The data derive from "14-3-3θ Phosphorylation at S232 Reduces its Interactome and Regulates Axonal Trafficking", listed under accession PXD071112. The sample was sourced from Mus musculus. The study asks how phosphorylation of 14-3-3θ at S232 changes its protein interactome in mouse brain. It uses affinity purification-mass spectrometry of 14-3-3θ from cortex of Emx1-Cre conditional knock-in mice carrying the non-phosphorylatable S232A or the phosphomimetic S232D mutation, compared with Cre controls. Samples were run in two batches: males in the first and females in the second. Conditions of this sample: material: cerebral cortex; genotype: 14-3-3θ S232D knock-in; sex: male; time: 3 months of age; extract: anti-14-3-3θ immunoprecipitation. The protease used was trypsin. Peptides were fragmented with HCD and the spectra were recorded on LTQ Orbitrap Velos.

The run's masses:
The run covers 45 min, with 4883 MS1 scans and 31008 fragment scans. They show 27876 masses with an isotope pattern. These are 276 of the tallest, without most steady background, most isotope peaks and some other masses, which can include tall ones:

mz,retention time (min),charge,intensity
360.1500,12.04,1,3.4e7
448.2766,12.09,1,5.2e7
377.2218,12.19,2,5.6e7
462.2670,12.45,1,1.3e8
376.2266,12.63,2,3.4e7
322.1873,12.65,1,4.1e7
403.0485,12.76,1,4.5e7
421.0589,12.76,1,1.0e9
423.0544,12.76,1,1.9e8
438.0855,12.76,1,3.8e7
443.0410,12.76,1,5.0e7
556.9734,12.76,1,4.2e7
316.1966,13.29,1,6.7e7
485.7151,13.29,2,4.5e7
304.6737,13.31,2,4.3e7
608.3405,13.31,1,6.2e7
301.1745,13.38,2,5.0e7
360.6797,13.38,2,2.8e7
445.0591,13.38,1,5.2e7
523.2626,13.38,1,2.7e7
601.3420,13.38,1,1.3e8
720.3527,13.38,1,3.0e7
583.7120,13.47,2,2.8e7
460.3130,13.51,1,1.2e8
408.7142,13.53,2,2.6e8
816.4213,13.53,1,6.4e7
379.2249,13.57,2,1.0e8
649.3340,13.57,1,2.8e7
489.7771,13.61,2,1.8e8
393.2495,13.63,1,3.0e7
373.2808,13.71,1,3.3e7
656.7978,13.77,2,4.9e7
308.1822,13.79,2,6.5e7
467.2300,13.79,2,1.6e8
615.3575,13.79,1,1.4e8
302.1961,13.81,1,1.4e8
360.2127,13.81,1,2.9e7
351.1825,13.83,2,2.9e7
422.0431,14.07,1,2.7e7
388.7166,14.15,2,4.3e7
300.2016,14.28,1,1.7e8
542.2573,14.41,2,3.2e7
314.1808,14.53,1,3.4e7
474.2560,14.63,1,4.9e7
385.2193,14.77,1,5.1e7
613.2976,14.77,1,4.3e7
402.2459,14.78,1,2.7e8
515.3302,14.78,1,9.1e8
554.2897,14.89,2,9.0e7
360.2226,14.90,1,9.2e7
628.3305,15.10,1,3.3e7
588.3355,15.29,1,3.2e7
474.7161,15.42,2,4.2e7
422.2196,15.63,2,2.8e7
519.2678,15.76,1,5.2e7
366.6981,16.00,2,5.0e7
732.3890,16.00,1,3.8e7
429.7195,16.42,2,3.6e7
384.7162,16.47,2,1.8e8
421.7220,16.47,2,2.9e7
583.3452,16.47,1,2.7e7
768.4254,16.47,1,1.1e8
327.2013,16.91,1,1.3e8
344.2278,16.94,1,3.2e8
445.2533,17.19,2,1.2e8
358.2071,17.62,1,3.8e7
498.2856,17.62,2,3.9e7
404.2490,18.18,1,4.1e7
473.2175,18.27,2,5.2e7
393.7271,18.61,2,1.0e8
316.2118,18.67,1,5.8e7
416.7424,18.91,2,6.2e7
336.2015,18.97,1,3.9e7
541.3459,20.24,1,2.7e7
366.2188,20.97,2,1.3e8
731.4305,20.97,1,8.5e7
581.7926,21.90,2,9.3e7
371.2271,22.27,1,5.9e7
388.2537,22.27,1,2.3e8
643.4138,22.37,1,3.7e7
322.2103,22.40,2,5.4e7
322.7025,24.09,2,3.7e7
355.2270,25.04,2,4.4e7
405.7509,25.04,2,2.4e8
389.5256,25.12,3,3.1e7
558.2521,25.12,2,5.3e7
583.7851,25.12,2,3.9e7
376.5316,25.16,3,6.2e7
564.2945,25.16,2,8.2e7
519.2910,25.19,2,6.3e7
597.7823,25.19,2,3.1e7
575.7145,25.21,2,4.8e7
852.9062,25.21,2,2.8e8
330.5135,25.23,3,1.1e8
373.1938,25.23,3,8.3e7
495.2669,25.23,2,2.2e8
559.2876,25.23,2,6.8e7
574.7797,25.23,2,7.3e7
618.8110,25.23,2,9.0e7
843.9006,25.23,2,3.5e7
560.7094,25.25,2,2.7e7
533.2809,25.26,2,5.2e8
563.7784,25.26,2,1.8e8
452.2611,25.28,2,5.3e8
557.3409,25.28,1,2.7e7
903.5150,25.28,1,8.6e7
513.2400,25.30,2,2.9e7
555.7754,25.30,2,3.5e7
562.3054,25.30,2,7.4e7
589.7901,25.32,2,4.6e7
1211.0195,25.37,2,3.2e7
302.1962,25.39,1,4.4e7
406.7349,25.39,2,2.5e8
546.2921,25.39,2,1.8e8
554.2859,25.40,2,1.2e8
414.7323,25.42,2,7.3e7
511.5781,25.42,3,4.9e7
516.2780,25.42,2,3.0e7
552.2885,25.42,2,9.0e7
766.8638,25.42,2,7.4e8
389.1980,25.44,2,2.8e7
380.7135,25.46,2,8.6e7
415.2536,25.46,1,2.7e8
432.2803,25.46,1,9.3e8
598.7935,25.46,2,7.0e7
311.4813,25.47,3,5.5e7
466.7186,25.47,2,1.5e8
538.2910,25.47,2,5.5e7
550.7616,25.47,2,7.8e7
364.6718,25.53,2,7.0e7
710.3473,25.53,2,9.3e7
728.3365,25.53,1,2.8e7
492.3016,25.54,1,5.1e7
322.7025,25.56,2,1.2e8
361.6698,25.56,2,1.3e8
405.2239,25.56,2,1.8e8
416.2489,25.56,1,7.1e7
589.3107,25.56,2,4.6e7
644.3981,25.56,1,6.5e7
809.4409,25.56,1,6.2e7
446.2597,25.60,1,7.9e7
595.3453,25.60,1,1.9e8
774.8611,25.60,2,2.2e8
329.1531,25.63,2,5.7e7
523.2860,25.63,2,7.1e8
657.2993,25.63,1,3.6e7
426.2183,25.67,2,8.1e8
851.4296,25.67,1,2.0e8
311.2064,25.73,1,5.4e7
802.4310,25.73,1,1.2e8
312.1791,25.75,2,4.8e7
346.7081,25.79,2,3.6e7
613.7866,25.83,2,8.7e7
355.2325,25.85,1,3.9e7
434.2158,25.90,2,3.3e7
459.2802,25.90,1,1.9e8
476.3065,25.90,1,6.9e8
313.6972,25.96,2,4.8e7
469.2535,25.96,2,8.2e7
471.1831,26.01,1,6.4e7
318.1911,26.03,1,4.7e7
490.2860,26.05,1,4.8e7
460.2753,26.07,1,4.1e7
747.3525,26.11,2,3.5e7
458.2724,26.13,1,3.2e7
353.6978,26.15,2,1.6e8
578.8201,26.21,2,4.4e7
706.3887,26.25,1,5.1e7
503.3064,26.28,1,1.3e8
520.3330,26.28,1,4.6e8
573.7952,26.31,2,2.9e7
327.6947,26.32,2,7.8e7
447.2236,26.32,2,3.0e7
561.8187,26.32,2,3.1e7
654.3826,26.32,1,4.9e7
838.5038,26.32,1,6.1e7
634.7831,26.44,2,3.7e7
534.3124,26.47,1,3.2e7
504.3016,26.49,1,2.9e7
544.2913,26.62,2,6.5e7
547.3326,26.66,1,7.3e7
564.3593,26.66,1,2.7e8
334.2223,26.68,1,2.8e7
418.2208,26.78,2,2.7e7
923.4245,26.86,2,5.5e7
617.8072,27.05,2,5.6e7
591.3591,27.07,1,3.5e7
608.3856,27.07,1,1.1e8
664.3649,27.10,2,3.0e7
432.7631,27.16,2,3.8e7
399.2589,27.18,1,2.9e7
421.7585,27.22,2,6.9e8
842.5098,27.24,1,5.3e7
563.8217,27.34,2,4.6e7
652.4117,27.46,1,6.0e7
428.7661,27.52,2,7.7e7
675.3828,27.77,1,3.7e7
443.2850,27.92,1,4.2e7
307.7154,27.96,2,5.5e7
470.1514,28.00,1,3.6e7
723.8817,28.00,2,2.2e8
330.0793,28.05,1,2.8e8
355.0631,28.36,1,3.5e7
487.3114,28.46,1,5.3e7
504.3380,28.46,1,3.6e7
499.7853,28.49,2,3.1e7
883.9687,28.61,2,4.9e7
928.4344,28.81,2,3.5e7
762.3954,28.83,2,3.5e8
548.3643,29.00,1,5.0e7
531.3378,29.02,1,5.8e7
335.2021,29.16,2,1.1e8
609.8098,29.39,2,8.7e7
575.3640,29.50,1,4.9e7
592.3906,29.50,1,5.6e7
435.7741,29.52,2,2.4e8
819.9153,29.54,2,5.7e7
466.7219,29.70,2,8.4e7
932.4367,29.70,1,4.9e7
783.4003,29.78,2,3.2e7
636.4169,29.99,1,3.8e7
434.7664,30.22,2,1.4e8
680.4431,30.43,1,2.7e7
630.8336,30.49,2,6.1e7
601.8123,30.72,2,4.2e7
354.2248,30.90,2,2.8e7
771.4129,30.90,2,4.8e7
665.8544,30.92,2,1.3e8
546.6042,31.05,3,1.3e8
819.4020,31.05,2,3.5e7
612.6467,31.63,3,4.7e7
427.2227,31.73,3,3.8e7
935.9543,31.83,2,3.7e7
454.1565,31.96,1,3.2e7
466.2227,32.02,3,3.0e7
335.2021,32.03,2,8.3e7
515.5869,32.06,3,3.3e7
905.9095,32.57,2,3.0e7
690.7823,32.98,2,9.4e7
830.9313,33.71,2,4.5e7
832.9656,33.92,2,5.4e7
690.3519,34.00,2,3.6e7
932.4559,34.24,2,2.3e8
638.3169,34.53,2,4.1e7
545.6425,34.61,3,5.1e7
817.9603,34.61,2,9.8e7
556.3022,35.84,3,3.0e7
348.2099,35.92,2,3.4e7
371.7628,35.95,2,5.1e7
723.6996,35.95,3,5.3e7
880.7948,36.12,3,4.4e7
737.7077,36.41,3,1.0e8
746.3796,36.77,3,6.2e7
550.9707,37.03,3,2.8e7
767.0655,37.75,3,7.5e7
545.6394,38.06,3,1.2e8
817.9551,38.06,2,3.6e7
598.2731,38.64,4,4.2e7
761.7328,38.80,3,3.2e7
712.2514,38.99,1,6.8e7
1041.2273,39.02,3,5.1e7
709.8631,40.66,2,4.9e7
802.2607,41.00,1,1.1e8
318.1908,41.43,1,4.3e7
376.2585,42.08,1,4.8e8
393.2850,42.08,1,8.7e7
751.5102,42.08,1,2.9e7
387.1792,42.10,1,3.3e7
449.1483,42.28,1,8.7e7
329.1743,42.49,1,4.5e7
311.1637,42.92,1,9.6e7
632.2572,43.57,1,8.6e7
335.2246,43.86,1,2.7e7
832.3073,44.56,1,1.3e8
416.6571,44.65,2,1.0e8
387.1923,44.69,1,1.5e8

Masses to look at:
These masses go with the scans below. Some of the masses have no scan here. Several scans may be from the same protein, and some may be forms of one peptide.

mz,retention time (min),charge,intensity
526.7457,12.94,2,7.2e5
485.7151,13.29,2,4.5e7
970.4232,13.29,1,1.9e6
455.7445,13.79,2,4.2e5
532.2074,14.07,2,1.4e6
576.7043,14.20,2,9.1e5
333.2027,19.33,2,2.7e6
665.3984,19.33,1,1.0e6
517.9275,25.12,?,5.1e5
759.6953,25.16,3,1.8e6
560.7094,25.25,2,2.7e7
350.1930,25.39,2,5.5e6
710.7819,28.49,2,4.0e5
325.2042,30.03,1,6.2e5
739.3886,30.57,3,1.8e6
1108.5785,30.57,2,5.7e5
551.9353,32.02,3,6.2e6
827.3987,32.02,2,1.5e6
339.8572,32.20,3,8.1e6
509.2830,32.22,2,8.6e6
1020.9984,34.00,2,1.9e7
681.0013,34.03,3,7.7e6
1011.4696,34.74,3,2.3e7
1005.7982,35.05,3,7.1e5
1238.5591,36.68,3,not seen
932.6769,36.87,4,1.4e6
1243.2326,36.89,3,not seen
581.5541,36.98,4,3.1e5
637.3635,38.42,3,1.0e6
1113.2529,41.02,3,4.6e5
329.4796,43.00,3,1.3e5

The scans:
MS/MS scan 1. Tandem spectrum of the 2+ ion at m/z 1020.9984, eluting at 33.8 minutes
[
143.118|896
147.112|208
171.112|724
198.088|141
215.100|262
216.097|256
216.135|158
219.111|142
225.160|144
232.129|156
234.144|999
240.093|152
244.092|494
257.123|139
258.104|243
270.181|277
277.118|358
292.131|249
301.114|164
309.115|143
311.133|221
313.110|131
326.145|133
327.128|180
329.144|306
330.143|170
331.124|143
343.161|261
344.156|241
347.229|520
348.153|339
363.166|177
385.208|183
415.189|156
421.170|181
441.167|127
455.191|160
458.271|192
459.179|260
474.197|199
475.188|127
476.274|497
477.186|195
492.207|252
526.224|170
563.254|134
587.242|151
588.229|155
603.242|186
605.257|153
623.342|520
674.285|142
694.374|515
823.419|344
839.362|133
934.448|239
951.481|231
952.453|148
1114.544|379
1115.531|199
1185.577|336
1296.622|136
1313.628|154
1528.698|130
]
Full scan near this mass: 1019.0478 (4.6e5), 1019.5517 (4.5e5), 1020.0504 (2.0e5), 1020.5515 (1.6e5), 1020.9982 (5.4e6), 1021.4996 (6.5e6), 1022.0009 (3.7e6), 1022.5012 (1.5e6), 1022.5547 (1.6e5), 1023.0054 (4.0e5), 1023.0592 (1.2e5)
Proposed peptides:
- GIVDQSQQAYQEAFEISK	almost certain, 99%
Source protein: 14-3-3 protein zeta/delta (Ywhaz, P63101)
Ion assignments: 143.12: a2 | 147.11: y1 | 171.11: b2 | 198.09: int(QS-H2O) | 215.10: int(VD) | 216.10: int(QS) | 216.14: y2-H2O | 219.11: int(AF) | 234.14: y2 | 244.09: int(DQ) | 257.12: int(QQ) | 270.18: b3 | 277.12: int(FE) | 292.13: int(YQ) | 311.13: int(QEA-H2O) | 326.15: int(QSQ-H2O) | 329.14: int(QEA) | 330.14: int(EAF-H2O) | 331.12: int(DQS) | 343.16: int(VDQ) | 344.16: int(QSQ) | 347.23: y3 | 348.15: int(EAF) | 363.17: int(QAY) | 385.21: b4 | 421.17: int(YQE) | 476.27: y4 | 492.21: int(AYQE) | 623.34: y5 | 694.37: y6 | 823.42: y7 | 934.45: y8-NH3 | 951.48: y8 | 1114.54: y9 | 1185.58: y10 | 1296.62: y11-NH3 | 1313.63: y11

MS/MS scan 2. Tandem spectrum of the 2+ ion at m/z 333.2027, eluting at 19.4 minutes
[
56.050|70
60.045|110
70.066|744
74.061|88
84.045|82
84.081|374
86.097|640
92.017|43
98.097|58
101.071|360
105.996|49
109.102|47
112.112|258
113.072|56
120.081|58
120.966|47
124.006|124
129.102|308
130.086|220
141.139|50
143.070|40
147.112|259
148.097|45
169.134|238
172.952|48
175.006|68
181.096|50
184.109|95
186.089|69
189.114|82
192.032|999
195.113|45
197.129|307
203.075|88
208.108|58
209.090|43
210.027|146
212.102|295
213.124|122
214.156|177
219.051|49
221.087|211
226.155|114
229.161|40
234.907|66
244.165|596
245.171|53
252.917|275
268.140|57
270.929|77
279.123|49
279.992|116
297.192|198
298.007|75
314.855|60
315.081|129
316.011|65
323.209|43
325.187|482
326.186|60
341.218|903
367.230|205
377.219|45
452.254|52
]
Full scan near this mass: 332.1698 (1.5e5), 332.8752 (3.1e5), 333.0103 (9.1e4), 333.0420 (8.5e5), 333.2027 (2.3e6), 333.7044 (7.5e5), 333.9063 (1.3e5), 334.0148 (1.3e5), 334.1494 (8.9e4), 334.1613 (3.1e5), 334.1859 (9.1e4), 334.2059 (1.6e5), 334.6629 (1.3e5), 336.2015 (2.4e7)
Proposed peptides:
- [+26.0157]-AGLGPPK	highly likely, 85%
- anything else	less likely, 15%
Source protein: Max-binding protein MNT (Mnt, O08789)
Ion assignments: 70.07: immonium P | 84.08: immonium K-NH3 | 86.10: immonium L/I | 129.10: y1-H2O | 130.09: y1-NH3 | 147.11: y1 | 226.16: y2-H2O | 244.17: y2 | 297.19: a4 | 323.21: y3-H2O | 325.19: b4 | 341.22: y3

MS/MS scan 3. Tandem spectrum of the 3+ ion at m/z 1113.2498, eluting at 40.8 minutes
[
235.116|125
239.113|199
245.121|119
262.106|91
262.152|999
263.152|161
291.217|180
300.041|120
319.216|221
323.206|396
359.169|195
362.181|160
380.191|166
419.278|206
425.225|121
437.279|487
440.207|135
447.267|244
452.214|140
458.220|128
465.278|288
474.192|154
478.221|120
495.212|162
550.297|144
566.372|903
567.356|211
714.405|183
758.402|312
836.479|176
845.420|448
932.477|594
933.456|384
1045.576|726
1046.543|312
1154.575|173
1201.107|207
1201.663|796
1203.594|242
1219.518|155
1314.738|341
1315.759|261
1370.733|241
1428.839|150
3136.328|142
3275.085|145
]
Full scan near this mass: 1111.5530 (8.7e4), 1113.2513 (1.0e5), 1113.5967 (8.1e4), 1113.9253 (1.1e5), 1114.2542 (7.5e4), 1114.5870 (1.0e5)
Proposed peptides:
- IITHPNFNGNTLDNDIMLIK[+27.9949]LSSPATLNSR	less likely, 35%
- anything else	more likely than not, 65%
Source protein: Trypsin (P00761, Sus scrofa), a common contaminant, if the peptide is right
Ion assignments: 239.11: int(TH) | 245.12: y2-NH3 | 262.15: y2 | 359.17: y3-NH3 | 447.27: b4-H2O | 465.28: b4 | 714.41: y13^2 | 758.40: y7 | 836.48: y15^2 | 932.48: y9 | 1045.58: y10 | 1201.11: y22^2 | 1201.66: y11 | 1314.74: y12

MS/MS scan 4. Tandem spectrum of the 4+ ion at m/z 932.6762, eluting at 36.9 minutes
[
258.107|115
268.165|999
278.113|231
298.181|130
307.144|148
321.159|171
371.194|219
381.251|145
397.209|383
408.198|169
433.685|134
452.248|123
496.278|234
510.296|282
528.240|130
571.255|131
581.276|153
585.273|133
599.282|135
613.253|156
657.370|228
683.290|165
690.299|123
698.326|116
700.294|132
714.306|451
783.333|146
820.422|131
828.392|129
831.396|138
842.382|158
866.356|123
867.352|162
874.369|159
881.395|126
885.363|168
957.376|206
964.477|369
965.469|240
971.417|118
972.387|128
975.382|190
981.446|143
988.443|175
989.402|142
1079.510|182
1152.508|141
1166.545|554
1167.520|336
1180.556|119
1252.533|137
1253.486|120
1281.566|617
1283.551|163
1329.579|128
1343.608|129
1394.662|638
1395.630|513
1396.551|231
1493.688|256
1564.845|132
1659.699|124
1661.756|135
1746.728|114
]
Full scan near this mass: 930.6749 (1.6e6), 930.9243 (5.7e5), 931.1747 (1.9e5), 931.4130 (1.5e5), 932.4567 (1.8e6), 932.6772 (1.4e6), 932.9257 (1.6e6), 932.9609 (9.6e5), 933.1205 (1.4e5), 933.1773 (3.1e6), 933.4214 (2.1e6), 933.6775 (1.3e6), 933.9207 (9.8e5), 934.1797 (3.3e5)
Proposed peptides:
- TPQNSADC[+71.0371]TYNLSSTLTLTSTQYNSHKEYTC[+57.0215]K	about even, 40%
- anything else	about even, 60%
Ion assignments: 307.14: y2 | 408.20: y3 | 528.24: b5 | 571.26: y4 | 581.28: b6-H2O | 599.28: b6 | 700.29: y5 | 714.31: b7 | 828.39: y6 | 965.47: y7 | 972.39: b9-NH3 | 989.40: b9 | 1079.51: y18-NH3^2 | 1166.55: y9 | 1329.58: y10

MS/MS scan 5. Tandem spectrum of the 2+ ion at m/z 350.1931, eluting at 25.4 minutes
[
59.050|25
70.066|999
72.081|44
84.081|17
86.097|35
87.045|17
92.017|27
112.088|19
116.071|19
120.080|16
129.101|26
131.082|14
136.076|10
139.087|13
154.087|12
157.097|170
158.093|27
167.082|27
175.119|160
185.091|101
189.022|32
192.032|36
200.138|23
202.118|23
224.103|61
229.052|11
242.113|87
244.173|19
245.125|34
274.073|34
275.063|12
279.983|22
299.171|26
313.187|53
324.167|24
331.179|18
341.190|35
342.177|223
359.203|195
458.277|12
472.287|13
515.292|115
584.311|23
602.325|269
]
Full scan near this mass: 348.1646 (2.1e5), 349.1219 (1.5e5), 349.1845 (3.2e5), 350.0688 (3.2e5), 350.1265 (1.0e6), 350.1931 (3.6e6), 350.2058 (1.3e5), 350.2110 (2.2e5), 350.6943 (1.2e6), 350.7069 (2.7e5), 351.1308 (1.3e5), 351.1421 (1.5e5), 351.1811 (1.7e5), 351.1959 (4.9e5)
Proposed peptides:
- SGPVPSR	less likely, 30%
- SPGVPSR	less likely, 20%
- anything else	about even, 50%
Two adjacent residues could be the other way round.
Source protein: Casein kinase II subunit alpha (Csnk2a1, Q60737), if the peptide is right
Ion assignments for the leading candidate: 70.07: immonium P | 72.08: immonium V | 112.09: immonium R-NH3 | 157.10: int(PS-CO) | 158.09: y1-NH3 | 167.08: int(PS-H2O) | 175.12: y1 | 185.09: int(PS) | 224.10: b3-H2O | 242.11: b3 | 245.13: y2-NH3 | 341.19: precursor-H2O^2 | 342.18: y3-NH3 | 359.20: y3 | 458.28: y4

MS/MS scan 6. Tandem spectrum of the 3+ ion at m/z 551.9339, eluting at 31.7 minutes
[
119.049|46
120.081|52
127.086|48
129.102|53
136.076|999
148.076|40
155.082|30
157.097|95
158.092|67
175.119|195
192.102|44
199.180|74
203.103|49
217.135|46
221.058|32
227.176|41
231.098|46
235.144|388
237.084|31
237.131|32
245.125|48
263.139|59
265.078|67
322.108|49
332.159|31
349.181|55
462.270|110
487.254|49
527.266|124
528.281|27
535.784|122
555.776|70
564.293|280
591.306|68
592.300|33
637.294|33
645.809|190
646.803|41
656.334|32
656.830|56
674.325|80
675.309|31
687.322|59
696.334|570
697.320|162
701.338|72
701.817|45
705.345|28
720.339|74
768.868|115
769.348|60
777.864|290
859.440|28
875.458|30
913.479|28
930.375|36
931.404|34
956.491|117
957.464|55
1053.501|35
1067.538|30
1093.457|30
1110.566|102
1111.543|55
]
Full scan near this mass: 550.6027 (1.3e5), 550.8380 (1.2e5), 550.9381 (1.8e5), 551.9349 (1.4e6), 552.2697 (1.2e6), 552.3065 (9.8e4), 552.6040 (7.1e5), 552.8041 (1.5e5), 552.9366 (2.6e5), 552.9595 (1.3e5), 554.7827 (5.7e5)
Proposed peptides:
- VYTM[+31.9898]GPPREELSSR	highly likely, 90%
Ion assignments: 127.09: int(GP-CO) | 136.08: immonium Y | 155.08: int(GP) | 158.09: y1-NH3 | 175.12: y1 | 221.06: int(M[+31.9898]G) | 235.14: a2 | 245.13: b2-H2O | 263.14: b2 | 322.11: int(TM[+31.9898]G) | 332.16: y3-NH3 | 349.18: y3 | 462.27: y4 | 487.25: y8^2 | 527.27: y9-NH3^2 | 528.28: int(REEL) | 535.78: y9^2 | 555.78: y10-NH3^2 | 564.29: y10^2 | 591.31: y5 | 637.29: y11-NH3^2 | 645.81: y11^2 | 687.32: y12-H2O^2 | 696.33: y12^2 | 768.87: y13-H2O^2 | 769.35: y13-NH3^2 | 777.86: y13^2 | 956.49: y8-NH3 | 1110.57: y10-NH3

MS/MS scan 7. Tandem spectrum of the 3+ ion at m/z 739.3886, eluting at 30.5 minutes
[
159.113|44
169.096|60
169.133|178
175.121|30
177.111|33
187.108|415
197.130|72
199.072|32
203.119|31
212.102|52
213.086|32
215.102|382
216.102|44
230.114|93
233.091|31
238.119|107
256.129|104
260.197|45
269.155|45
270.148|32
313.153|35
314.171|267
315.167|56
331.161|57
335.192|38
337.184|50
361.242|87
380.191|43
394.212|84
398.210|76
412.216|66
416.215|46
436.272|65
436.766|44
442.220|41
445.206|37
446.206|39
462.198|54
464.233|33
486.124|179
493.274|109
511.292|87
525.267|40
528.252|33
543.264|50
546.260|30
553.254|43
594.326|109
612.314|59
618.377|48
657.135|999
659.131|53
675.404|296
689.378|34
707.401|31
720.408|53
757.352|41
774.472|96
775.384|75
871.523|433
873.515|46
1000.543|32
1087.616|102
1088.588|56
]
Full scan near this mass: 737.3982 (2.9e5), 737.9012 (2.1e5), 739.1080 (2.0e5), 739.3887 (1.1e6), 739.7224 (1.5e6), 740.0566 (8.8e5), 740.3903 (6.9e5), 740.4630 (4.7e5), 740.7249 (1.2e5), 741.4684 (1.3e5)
Proposed peptides:
- DVVMTQTPASVSEPVGGTVTIK	almost certain, 99%
Ion assignments: 187.11: a2 | 215.10: b2 | 238.12: int(PAS-H2O) | 256.13: int(PAS) | 260.20: y2 | 313.15: int(TQT-H2O) | 314.17: b3 | 315.17: int(VGGT) | 331.16: int(TQT) | 361.24: y3 | 412.22: int(PVGGT) | 436.27: y9^2 | 445.21: b4 | 462.20: int(MTQT) | 528.25: b5-H2O | 546.26: b5 | 618.38: y6 | 675.40: y7 | 757.35: b7-H2O | 774.47: y8 | 871.52: y9

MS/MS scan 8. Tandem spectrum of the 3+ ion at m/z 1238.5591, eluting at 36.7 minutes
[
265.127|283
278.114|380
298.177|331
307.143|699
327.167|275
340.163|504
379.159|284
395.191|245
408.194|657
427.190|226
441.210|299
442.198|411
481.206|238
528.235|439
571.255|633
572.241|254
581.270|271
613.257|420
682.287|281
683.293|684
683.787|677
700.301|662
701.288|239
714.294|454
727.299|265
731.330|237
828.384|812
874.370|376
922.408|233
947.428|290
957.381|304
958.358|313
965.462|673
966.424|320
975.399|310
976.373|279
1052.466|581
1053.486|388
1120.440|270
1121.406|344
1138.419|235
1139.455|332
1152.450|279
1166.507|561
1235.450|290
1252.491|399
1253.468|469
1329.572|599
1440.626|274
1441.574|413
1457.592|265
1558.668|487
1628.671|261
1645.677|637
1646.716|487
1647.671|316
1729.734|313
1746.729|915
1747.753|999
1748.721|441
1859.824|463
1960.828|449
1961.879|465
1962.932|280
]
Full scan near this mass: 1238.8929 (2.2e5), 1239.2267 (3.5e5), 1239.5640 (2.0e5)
Proposed peptides:
- TPQNSADC[+57.0215]TYNLSSTLTLTSTQYNSHKEYTC[+57.0215]K	almost certain, 98%
Ion assignments: 278.11: int(YN) | 307.14: y2 | 327.17: b3 | 340.16: int(PQN) | 379.16: int(TYN) | 408.19: y3 | 427.19: int(PQNS) | 441.21: b4 | 528.24: b5 | 571.26: y4 | 581.27: b6-H2O | 613.26: int(PQNSAD) | 682.29: y5-H2O | 700.30: y5 | 714.29: b7 | 828.38: y6 | 947.43: y7-H2O | 957.38: b9-H2O | 958.36: b9-NH3 | 965.46: y7 | 975.40: b9 | 1052.47: y8 | 1120.44: b10-H2O | 1121.41: b10-NH3 | 1166.51: y9 | 1235.45: b11-NH3 | 1252.49: b11 | 1329.57: y10 | 1440.63: y11-NH3 | 1558.67: y12 | 1628.67: y13-NH3 | 1729.73: y14-NH3 | 1859.82: y15

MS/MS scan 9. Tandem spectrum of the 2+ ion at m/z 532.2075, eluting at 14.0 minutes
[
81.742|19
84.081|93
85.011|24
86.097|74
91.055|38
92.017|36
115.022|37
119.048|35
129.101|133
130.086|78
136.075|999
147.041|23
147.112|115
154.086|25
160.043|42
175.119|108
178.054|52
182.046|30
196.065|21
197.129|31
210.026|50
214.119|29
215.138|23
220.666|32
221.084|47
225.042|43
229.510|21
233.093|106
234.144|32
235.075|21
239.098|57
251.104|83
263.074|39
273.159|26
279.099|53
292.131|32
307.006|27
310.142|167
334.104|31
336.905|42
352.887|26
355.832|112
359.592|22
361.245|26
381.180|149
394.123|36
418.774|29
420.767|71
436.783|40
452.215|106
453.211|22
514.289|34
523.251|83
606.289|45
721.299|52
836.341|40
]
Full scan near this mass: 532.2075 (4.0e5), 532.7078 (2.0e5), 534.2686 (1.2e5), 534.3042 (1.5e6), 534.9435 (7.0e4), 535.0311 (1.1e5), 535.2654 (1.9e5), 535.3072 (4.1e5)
Proposed peptides:
- YDDM[+15.9949]AAAM[+31.9898]K	highly likely, 90%
Source protein: 14-3-3 protein beta/alpha (Ywhab, Q9CQV8) (or a close relative)
Ion assignments: 84.08: immonium K-NH3 | 129.10: y1-H2O | 130.09: y1-NH3 | 136.08: immonium Y | 147.11: y1 | 214.12: int(AAA) | 235.08: int(AM[+31.9898]) | 251.10: a2 | 279.10: b2 | 292.13: y2-H2O | 310.14: y2 | 334.10: int(DM[+15.9949]A) | 381.18: y3 | 394.12: b3 | 452.22: y4 | 523.25: y5 | 606.29: y6-CH4SO | 836.34: y8-CH4SO

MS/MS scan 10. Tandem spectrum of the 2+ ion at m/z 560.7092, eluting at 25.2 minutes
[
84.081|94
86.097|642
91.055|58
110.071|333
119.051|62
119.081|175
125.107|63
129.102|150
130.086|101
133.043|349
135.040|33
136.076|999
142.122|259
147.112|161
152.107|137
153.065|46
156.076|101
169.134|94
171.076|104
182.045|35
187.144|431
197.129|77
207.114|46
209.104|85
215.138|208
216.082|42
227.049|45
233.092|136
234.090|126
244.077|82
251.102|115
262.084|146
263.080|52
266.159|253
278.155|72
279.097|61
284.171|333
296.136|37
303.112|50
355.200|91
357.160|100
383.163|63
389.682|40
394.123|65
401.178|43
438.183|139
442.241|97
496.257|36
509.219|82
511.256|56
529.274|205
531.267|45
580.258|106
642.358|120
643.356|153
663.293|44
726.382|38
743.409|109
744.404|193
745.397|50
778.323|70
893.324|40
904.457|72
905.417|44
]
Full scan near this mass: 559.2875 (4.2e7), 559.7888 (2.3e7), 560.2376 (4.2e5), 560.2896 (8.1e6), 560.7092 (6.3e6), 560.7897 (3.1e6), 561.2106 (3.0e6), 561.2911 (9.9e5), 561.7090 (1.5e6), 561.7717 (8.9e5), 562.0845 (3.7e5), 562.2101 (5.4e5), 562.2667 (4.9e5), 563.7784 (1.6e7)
Proposed peptides:
- YDDM[+15.9949]AAC[+57.0215]MK	almost certain, 99%
Source protein: 14-3-3 protein zeta/delta (Ywhaz, P63101)
Ion assignments: 84.08: immonium K-NH3 | 129.10: y1-H2O | 130.09: y1-NH3 | 133.04: immonium C(cam) | 136.08: immonium Y | 147.11: y1 | 251.10: a2 | 278.16: y2 | 279.10: b2 | 303.11: int(AAC[+57.0215]) | 394.12: b3 | 438.18: y3 | 509.22: y4 | 580.26: y5 | 663.29: y6-CH4SO | 778.32: y7-CH4SO

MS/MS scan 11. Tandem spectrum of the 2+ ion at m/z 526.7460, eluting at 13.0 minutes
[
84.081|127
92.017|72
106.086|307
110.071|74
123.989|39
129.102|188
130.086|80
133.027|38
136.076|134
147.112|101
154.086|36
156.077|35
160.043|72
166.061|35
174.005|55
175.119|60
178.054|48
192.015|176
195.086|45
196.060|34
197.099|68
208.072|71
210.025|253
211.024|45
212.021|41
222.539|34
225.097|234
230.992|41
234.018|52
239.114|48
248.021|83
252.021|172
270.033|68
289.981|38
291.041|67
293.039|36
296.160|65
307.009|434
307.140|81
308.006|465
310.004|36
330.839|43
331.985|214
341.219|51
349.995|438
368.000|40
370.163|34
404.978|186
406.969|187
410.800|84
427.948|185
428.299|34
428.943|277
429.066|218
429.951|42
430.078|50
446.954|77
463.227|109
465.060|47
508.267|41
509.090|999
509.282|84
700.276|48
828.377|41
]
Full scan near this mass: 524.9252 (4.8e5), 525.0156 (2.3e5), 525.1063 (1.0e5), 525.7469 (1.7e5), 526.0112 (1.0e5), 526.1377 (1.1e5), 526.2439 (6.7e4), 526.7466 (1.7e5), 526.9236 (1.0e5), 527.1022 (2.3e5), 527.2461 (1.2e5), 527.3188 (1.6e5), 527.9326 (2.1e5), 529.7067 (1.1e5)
Proposed peptides: no confident match

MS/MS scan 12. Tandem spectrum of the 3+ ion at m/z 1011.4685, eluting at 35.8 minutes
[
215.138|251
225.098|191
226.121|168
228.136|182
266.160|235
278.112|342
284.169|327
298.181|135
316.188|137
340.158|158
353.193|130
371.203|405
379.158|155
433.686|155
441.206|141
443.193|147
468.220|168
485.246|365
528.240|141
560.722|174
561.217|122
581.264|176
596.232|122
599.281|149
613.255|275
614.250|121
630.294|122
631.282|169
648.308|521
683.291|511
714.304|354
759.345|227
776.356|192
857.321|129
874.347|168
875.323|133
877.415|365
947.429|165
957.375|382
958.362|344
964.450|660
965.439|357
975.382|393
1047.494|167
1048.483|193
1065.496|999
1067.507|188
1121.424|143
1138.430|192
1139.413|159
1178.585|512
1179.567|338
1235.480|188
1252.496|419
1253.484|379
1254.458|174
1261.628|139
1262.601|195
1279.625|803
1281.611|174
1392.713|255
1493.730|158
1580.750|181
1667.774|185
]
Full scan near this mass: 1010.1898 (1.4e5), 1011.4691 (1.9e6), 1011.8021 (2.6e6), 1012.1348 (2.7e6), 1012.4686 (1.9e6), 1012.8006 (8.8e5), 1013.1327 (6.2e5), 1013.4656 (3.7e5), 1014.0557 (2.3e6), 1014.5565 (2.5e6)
Relative to scan 8, this peptide measures about 681.27 Da lighter. The peaks in common include that scan's b4, b5, b7, b9 and b11. Moved by the same mass: scan 8's y8 to 371.20 (y3 here), y9 to 485.25 (y4 here), y10 to 648.31 (y5 here), y12 to 877.42 (y7 here).
Proposed peptides:
- TPQNSADC[+57.0215]TYNLSSTLTLTSTQYNSHK	more likely than not, 65%
- PTQNSADC[+57.0215]TYNLSSTLTLTSTQYNSHK	less likely, 30%
Two adjacent residues could be the other way round.
Ion assignments for the leading candidate: 215.14: int(TL) | 225.10: int(SH) | 228.14: int(NL) | 266.16: y2-H2O | 278.11: int(YN) | 284.17: y2 | 316.19: int(TLT) | 340.16: int(PQN) | 353.19: y3-H2O | 371.20: y3 | 379.16: int(TYN) | 441.21: b4 | 468.22: y4-NH3 | 485.25: y4 | 528.24: b5 | 581.26: b6-H2O | 599.28: b6 | 613.26: int(PQNSAD) | 630.29: y5-H2O | 631.28: y5-NH3 | 648.31: y5 | 714.30: b7 | 759.35: y6-NH3 | 776.36: y6 | 857.32: b8-NH3 | 874.35: b8 | 877.42: y7 | 947.43: y8-NH3 | 957.38: b9-H2O | 958.36: b9-NH3 | 964.45: y8 | 975.38: b9 | 1047.49: y9-H2O | 1048.48: y9-NH3 | 1065.50: y9 | 1121.42: b10-NH3 | 1138.43: b10 | 1178.59: y10 | 1235.48: b11-NH3 | 1252.50: b11 | 1261.63: y11-H2O | 1262.60: y11-NH3 | 1279.63: y11 | 1392.71: y12 | 1493.73: y13

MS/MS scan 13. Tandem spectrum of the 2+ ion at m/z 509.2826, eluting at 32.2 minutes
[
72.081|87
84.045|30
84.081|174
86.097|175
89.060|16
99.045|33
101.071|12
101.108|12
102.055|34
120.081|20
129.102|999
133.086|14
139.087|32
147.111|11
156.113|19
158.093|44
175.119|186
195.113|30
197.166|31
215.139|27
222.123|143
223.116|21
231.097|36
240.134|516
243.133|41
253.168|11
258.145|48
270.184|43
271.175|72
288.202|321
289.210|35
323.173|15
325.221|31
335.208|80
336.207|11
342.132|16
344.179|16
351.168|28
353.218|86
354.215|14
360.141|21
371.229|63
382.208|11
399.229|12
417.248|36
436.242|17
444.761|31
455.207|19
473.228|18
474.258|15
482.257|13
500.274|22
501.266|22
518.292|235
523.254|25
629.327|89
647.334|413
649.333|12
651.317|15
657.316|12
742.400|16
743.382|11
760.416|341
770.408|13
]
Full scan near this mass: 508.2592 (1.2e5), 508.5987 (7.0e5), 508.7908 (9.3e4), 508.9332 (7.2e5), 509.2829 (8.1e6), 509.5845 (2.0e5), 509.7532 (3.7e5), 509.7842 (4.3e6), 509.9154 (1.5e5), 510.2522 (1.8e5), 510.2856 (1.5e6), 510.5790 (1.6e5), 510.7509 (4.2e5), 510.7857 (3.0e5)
Proposed peptides:
- EKIETELR	highly likely, 90%
Source protein: 14-3-3 protein zeta/delta (Ywhaz, P63101)
Ion assignments: 84.05: immonium E-H2O | 84.08: immonium K-NH3 | 86.10: immonium L/I | 101.11: immonium K | 102.06: a1 | 158.09: y1-NH3 | 175.12: y1 | 215.14: int(IE-CO) | 231.10: int(ET) | 240.13: b2-H2O | 243.13: int(IE) | 258.15: b2 | 271.18: y2-NH3 | 288.20: y2 | 342.13: int(ETE-H2O) | 344.18: int(IET) | 353.22: b3-H2O | 360.14: int(ETE) | 371.23: b3 | 417.25: y3 | 436.24: y7-NH3^2 | 444.76: y7^2 | 482.26: b4-H2O | 500.27: b4 | 501.27: y4-NH3 | 518.29: y4 | 629.33: y5-H2O | 647.33: y5 | 760.42: y6

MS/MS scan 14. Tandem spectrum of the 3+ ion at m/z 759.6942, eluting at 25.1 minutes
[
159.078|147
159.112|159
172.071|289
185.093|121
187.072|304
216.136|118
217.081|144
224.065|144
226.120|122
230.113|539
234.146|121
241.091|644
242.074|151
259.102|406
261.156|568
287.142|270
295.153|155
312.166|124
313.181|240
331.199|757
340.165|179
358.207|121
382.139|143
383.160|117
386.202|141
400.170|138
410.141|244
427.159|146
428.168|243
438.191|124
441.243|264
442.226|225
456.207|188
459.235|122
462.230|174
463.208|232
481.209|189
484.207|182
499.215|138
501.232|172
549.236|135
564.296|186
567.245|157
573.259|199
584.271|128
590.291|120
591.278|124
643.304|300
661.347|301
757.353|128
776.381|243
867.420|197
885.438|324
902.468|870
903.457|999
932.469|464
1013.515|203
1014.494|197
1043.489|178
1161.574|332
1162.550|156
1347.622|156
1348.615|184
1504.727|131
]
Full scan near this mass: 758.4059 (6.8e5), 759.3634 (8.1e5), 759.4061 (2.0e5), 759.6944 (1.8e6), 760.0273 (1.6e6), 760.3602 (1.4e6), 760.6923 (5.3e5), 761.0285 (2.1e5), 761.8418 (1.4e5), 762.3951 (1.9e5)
Proposed peptides:
- ADGNSVTQGVDTTQPSKQSN[+0.9840]NK	about even, 40%
- ADGNSVTQGVDTTQPSKQ[+0.9840]SNNK	less likely, 35%
- ADGNSVTQGVDTTQ[+0.9840]PSKQSNNK	less likely, 10%
- anything else	less likely, 15%
Localization is not certain.
Ion assignments for the leading candidate: 159.08: a2 | 187.07: b2 | 259.10: int(GNS) | 261.16: y2 | 386.20: int(VTQG) | 427.16: b5-H2O | 441.24: int(QPSK) | 573.26: y5-H2O | 591.28: y5 | 643.30: int(PSKQSN[+0.9840]) | 867.42: y16^2 | 885.44: y8-H2O | 903.46: y8 | 1013.52: y9-H2O | 1014.49: y9-NH3 | 1504.73: y14

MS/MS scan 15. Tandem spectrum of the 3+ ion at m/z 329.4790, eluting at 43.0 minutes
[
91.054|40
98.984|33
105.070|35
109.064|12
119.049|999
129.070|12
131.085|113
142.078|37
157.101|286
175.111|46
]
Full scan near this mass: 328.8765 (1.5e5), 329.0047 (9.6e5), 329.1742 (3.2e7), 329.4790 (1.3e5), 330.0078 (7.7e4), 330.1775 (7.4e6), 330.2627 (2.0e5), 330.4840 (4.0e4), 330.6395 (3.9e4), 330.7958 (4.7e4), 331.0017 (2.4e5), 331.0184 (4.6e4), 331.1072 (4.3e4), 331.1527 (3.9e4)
Proposed peptides: no confident match

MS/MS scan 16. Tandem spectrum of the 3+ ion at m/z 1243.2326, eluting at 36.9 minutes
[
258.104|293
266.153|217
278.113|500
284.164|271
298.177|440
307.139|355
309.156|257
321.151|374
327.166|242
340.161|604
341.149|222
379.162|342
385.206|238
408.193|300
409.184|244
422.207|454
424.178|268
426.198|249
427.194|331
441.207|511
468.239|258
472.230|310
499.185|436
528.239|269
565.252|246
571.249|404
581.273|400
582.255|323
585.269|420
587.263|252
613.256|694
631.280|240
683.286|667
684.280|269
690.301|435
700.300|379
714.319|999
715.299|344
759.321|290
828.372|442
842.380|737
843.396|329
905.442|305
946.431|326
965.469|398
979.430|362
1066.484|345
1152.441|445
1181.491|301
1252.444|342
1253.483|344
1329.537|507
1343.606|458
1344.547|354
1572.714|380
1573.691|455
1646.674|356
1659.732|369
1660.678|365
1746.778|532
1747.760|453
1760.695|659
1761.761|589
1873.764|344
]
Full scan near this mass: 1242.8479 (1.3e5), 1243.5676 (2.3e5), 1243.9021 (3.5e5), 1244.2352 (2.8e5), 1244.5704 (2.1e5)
Proposed peptides: no peptide assigned

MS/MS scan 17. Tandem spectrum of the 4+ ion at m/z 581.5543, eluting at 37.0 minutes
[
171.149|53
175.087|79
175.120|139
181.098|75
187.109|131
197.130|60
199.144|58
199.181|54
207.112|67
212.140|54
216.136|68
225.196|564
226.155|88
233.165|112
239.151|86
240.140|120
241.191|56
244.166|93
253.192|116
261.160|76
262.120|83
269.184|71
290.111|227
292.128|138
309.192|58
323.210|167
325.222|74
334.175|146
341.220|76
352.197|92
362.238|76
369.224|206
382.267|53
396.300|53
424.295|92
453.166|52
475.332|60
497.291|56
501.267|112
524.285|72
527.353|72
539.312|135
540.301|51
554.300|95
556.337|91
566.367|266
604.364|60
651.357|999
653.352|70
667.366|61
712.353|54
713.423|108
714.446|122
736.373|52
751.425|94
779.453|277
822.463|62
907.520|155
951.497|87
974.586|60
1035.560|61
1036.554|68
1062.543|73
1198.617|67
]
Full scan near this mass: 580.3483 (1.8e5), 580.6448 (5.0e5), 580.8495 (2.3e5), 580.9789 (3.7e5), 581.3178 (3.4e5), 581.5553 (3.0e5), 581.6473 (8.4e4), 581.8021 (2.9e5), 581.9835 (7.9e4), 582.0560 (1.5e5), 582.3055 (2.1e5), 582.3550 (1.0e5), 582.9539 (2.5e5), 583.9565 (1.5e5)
Proposed peptides:
- [+26.0157]-KGIVDQSQQAYQEAFEISKK	less likely, 30%
- anything else	more likely than not, 70%
Source protein: 14-3-3 protein zeta/delta (Ywhaz, P63101), if the peptide is right
Ion assignments: 212.14: b2 | 261.16: b5-H2O^2 | 325.22: b3 | 362.24: y3 | 424.30: b4 | 475.33: y4 | 539.31: b5 | 604.36: y5 | 667.37: b6 | 712.35: y12-H2O^2 | 751.43: y6 | 822.46: y7 | 951.50: y8 | 1062.54: y9-NH3

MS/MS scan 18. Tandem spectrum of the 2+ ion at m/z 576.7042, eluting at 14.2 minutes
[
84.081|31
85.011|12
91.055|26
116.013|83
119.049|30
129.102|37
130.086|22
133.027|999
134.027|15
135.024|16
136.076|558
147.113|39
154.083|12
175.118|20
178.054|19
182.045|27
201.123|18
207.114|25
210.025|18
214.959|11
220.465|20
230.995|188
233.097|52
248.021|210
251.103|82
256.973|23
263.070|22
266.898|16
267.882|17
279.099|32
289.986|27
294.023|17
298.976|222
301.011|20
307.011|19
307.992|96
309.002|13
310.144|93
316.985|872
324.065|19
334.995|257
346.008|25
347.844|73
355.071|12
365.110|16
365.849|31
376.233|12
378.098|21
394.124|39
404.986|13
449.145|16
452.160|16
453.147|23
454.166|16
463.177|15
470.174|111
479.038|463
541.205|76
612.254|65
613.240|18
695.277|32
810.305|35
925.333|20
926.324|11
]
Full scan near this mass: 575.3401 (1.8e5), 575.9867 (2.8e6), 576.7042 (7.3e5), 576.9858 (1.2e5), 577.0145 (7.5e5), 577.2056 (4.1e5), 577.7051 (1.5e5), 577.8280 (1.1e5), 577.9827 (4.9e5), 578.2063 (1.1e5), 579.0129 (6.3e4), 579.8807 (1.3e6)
Against scan 10, this peptide measures about 31.99 Da heavier. Recurring here: that scan's b2, b3 and y1. Moved by the same mass: that scan's y2 to 310.14, y3 to 470.17, y4 to 541.21, y5 to 612.25.
Proposed peptides:
- YDDM[+15.9949]AAC[+57.0215]M[+31.9898]K	more likely than not, 75%
- anything else	less likely, 25%
Source protein: 14-3-3 protein zeta/delta (Ywhaz, P63101), if the peptide is right
Ion assignments: 84.08: immonium K-NH3 | 129.10: y1-H2O | 130.09: y1-NH3 | 136.08: immonium Y | 147.11: y1 | 251.10: a2 | 279.10: b2 | 310.14: y2 | 378.10: int(DDM[+15.9949]) | 394.12: b3 | 452.16: y3-H2O | 453.15: y3-NH3 | 470.17: y3 | 541.21: y4 | 612.25: y5

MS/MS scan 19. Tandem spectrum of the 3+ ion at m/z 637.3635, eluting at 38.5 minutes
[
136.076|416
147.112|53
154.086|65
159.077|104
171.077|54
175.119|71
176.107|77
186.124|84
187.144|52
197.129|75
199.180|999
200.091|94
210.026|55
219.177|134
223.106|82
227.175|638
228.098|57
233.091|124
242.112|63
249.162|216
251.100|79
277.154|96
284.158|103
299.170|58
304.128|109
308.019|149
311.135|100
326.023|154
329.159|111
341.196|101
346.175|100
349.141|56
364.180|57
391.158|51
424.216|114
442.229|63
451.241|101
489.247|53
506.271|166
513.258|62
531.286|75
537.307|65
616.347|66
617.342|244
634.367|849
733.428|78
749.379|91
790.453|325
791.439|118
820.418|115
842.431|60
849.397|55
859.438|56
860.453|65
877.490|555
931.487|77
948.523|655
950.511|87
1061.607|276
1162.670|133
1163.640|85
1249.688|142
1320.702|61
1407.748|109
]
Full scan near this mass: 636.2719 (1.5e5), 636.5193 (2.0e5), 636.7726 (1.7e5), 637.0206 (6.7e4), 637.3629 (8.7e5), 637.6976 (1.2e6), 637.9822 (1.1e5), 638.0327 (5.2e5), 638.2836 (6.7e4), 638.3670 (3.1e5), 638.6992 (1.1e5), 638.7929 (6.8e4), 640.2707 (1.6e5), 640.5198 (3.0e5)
Proposed peptides:
- LLIYAASDLASGVPSRFK with an M+2 precursor	almost certain, 99%
Ion assignments: 136.08: immonium Y | 147.11: y1 | 159.08: int(AS) | 197.13: int(VP) | 199.18: a2 | 227.18: b2 | 277.15: y2-NH3 | 284.16: int(VPS) | 537.31: y4 | 616.35: y5-H2O | 617.34: y5-NH3 | 634.37: y5 | 733.43: y6 | 790.45: y7 | 860.45: y8-NH3 | 877.49: y8 | 931.49: y9-NH3 | 948.52: y9 | 1061.61: y10

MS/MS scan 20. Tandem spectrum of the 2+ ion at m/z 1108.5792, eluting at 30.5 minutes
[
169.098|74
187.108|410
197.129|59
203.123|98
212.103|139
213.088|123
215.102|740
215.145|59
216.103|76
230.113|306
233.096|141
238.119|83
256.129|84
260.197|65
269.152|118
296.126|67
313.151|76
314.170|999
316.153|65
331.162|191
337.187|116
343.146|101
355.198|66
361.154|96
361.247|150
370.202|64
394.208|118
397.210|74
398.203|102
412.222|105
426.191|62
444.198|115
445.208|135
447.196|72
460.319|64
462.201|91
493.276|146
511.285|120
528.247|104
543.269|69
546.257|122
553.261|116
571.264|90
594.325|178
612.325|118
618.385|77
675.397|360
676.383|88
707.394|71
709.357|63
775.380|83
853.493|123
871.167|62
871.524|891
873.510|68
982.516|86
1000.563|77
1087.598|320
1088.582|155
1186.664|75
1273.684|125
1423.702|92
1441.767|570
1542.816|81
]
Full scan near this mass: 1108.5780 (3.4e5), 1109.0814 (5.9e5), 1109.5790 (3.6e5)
Same neutral mass as scan 7, in a different charge state and at about the same time. The peaks in common include scan 7's b3, b4, b5, y2, y3, y6, y7 and y9.
Proposed peptides:
- DVVMTQTPASVSEPVGGTVTIK	almost certain, 99%
Ion assignments: 169.10: int(PA) | 187.11: a2 | 197.13: int(PV) | 212.10: int(TQ-H2O) | 215.10: b2 | 230.11: int(TQ) | 233.10: int(MT) | 238.12: int(PAS-H2O) | 256.13: int(PAS) | 260.20: y2 | 313.15: int(TQT-H2O) | 314.17: b3 | 331.16: int(TQT) | 355.20: int(PASV) | 361.15: int(MTQ) | 361.25: y3 | 398.20: int(QTPA) | 445.21: b4 | 460.32: y4 | 462.20: int(MTQT) | 511.29: int(PVGGTV) | 528.25: b5-H2O | 546.26: b5 | 618.39: y6 | 675.40: y7 | 775.38: b7 | 871.52: y9 | 1000.56: y10 | 1087.60: y11 | 1186.66: y12 | 1273.68: y13 | 1441.77: y15 | 1542.82: y16

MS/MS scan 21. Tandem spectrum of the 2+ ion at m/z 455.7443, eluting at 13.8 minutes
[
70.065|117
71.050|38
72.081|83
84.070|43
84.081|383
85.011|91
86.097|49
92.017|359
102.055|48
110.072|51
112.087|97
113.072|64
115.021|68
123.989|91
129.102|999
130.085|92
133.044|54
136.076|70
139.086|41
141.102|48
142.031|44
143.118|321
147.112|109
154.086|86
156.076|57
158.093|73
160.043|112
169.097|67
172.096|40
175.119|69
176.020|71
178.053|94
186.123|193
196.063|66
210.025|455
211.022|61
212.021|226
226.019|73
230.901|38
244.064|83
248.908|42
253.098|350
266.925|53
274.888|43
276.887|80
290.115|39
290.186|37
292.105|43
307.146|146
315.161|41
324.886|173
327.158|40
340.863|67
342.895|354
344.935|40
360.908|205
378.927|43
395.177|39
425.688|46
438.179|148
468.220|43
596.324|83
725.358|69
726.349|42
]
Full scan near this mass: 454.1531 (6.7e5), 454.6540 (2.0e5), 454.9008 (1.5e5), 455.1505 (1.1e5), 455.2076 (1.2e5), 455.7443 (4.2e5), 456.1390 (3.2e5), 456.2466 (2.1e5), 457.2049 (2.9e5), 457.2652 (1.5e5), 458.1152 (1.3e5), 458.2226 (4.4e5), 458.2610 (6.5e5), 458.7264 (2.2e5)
Proposed peptides:
- GKEFK[+14.0157]C[+57.0215]K	about even, 40%
- anything else	about even, 60%
Ion assignments: 84.08: immonium K-NH3 | 102.06: immonium E | 129.10: y1-H2O | 130.09: y1-NH3 | 133.04: immonium C(cam) | 147.11: y1 | 169.10: b2-NH3 | 186.12: b2 | 290.12: y2-NH3 | 307.15: y2 | 315.16: b3 | 596.32: y4 | 725.36: y5

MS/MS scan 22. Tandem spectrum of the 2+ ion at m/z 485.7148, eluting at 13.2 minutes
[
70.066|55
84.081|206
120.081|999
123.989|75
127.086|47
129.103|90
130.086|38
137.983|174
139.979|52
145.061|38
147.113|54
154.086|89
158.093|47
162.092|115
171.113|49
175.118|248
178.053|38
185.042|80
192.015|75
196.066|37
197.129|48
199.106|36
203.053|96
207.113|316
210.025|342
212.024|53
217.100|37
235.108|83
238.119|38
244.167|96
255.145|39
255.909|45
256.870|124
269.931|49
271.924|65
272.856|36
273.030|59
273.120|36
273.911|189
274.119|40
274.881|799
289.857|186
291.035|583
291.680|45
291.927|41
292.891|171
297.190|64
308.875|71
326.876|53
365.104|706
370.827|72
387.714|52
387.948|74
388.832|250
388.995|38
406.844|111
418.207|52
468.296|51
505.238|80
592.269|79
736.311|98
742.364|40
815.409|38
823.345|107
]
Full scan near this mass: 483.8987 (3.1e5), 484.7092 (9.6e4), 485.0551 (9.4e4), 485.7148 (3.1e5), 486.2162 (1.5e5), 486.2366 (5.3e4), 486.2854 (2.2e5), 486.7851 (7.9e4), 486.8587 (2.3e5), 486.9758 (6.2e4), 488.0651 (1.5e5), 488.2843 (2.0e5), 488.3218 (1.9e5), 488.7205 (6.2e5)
Proposed peptides:
- FSGSSSGADR	almost certain, 99%
Source protein: Immunoglobulin lambda variable 3 (Iglv3, A0A0B4J1K5)
Ion assignments: 120.08: immonium F | 158.09: y1-NH3 | 175.12: y1 | 207.11: a2 | 217.10: b2-H2O | 235.11: b2 | 273.12: y2-NH3 | 274.12: b3-H2O | 418.21: y4 | 505.24: y5 | 592.27: y6 | 736.31: y8 | 823.35: y9

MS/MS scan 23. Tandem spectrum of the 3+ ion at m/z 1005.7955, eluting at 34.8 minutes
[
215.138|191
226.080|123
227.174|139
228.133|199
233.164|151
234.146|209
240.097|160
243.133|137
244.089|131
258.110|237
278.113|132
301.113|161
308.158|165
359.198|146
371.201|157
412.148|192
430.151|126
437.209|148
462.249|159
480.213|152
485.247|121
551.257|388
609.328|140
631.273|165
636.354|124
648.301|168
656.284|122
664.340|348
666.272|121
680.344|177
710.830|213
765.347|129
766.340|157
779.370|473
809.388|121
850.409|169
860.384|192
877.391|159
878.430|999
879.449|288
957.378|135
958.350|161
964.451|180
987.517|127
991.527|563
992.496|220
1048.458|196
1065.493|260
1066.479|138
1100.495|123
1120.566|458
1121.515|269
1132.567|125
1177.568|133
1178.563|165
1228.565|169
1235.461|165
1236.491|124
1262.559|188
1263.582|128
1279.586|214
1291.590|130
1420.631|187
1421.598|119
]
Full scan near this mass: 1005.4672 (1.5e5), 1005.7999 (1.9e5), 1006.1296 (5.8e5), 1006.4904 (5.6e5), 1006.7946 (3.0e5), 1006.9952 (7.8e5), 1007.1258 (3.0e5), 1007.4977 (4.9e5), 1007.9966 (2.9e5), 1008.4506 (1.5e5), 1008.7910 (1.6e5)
Proposed peptides: not identified

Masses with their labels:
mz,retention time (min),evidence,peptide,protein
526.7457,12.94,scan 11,not assigned,-
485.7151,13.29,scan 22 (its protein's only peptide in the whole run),FSGSSSGADR,Iglv3 (rests on one peptide)
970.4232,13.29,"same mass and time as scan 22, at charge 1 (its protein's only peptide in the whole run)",FSGSSSGADR,Iglv3 (rests on one peptide)
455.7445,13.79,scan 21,GKEFK[+14.0157]C[+57.0215]K (only a guess),-
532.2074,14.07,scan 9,YDDM[+15.9949]AAAM[+31.9898]K,Ywhab (or a close relative)
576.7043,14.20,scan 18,YDDM[+15.9949]AAC[+57.0215]M[+31.9898]K (uncertain),"Ywhaz, if the peptide is right"
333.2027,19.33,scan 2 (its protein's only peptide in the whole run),[+26.0157]-AGLGPPK,Mnt (rests on one peptide)
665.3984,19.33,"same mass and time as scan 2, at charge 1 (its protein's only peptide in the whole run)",[+26.0157]-AGLGPPK,Mnt (rests on one peptide)
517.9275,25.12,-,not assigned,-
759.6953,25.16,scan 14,ADGNSVTQGVDTTQPSKQSN[+0.9840]NK (only a guess),-
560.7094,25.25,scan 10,YDDM[+15.9949]AAC[+57.0215]MK,Ywhaz
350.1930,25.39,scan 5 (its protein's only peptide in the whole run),SGPVPSR (only a guess),"Csnk2a1, if the peptide is right (rests on one peptide)"
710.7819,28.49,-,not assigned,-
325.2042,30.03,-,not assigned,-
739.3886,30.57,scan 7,DVVMTQTPASVSEPVGGTVTIK,-
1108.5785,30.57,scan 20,DVVMTQTPASVSEPVGGTVTIK,-
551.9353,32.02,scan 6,VYTM[+31.9898]GPPREELSSR,-
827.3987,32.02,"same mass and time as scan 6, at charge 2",VYTM[+31.9898]GPPREELSSR,-
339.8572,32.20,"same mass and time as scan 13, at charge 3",EKIETELR,Ywhaz
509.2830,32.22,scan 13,EKIETELR,Ywhaz
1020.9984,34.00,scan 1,GIVDQSQQAYQEAFEISK,Ywhaz
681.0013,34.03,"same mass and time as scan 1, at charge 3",GIVDQSQQAYQEAFEISK,Ywhaz
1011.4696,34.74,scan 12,TPQNSADC[+57.0215]TYNLSSTLTLTSTQYNSHK (uncertain),-
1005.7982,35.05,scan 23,not assigned,-
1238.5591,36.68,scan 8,TPQNSADC[+57.0215]TYNLSSTLTLTSTQYNSHKEYTC[+57.0215]K,-
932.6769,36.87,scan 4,TPQNSADC[+71.0371]TYNLSSTLTLTSTQYNSHKEYTC[+57.0215]K (only a guess),-
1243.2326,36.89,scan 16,not assigned,-
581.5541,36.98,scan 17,[+26.0157]-KGIVDQSQQAYQEAFEISKK (only a guess),"Ywhaz, if the peptide is right"
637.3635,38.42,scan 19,LLIYAASDLASGVPSRFK with an M+2 precursor,-
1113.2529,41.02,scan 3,IITHPNFNGNTLDNDIMLIK[+27.9949]LSSPATLNSR (only a guess),"Trypsin (P00761) of Sus scrofa, a contaminant, if the peptide is right"
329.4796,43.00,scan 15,not assigned,-

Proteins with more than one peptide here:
- Scans 1, 10 and 13: 3 peptides of 14-3-3 protein zeta/delta (Ywhaz, P63101). These scans cover residues 19-27, 84-91 and 140-157 of its 245 residues. Scans 17 and 18 may belong here too.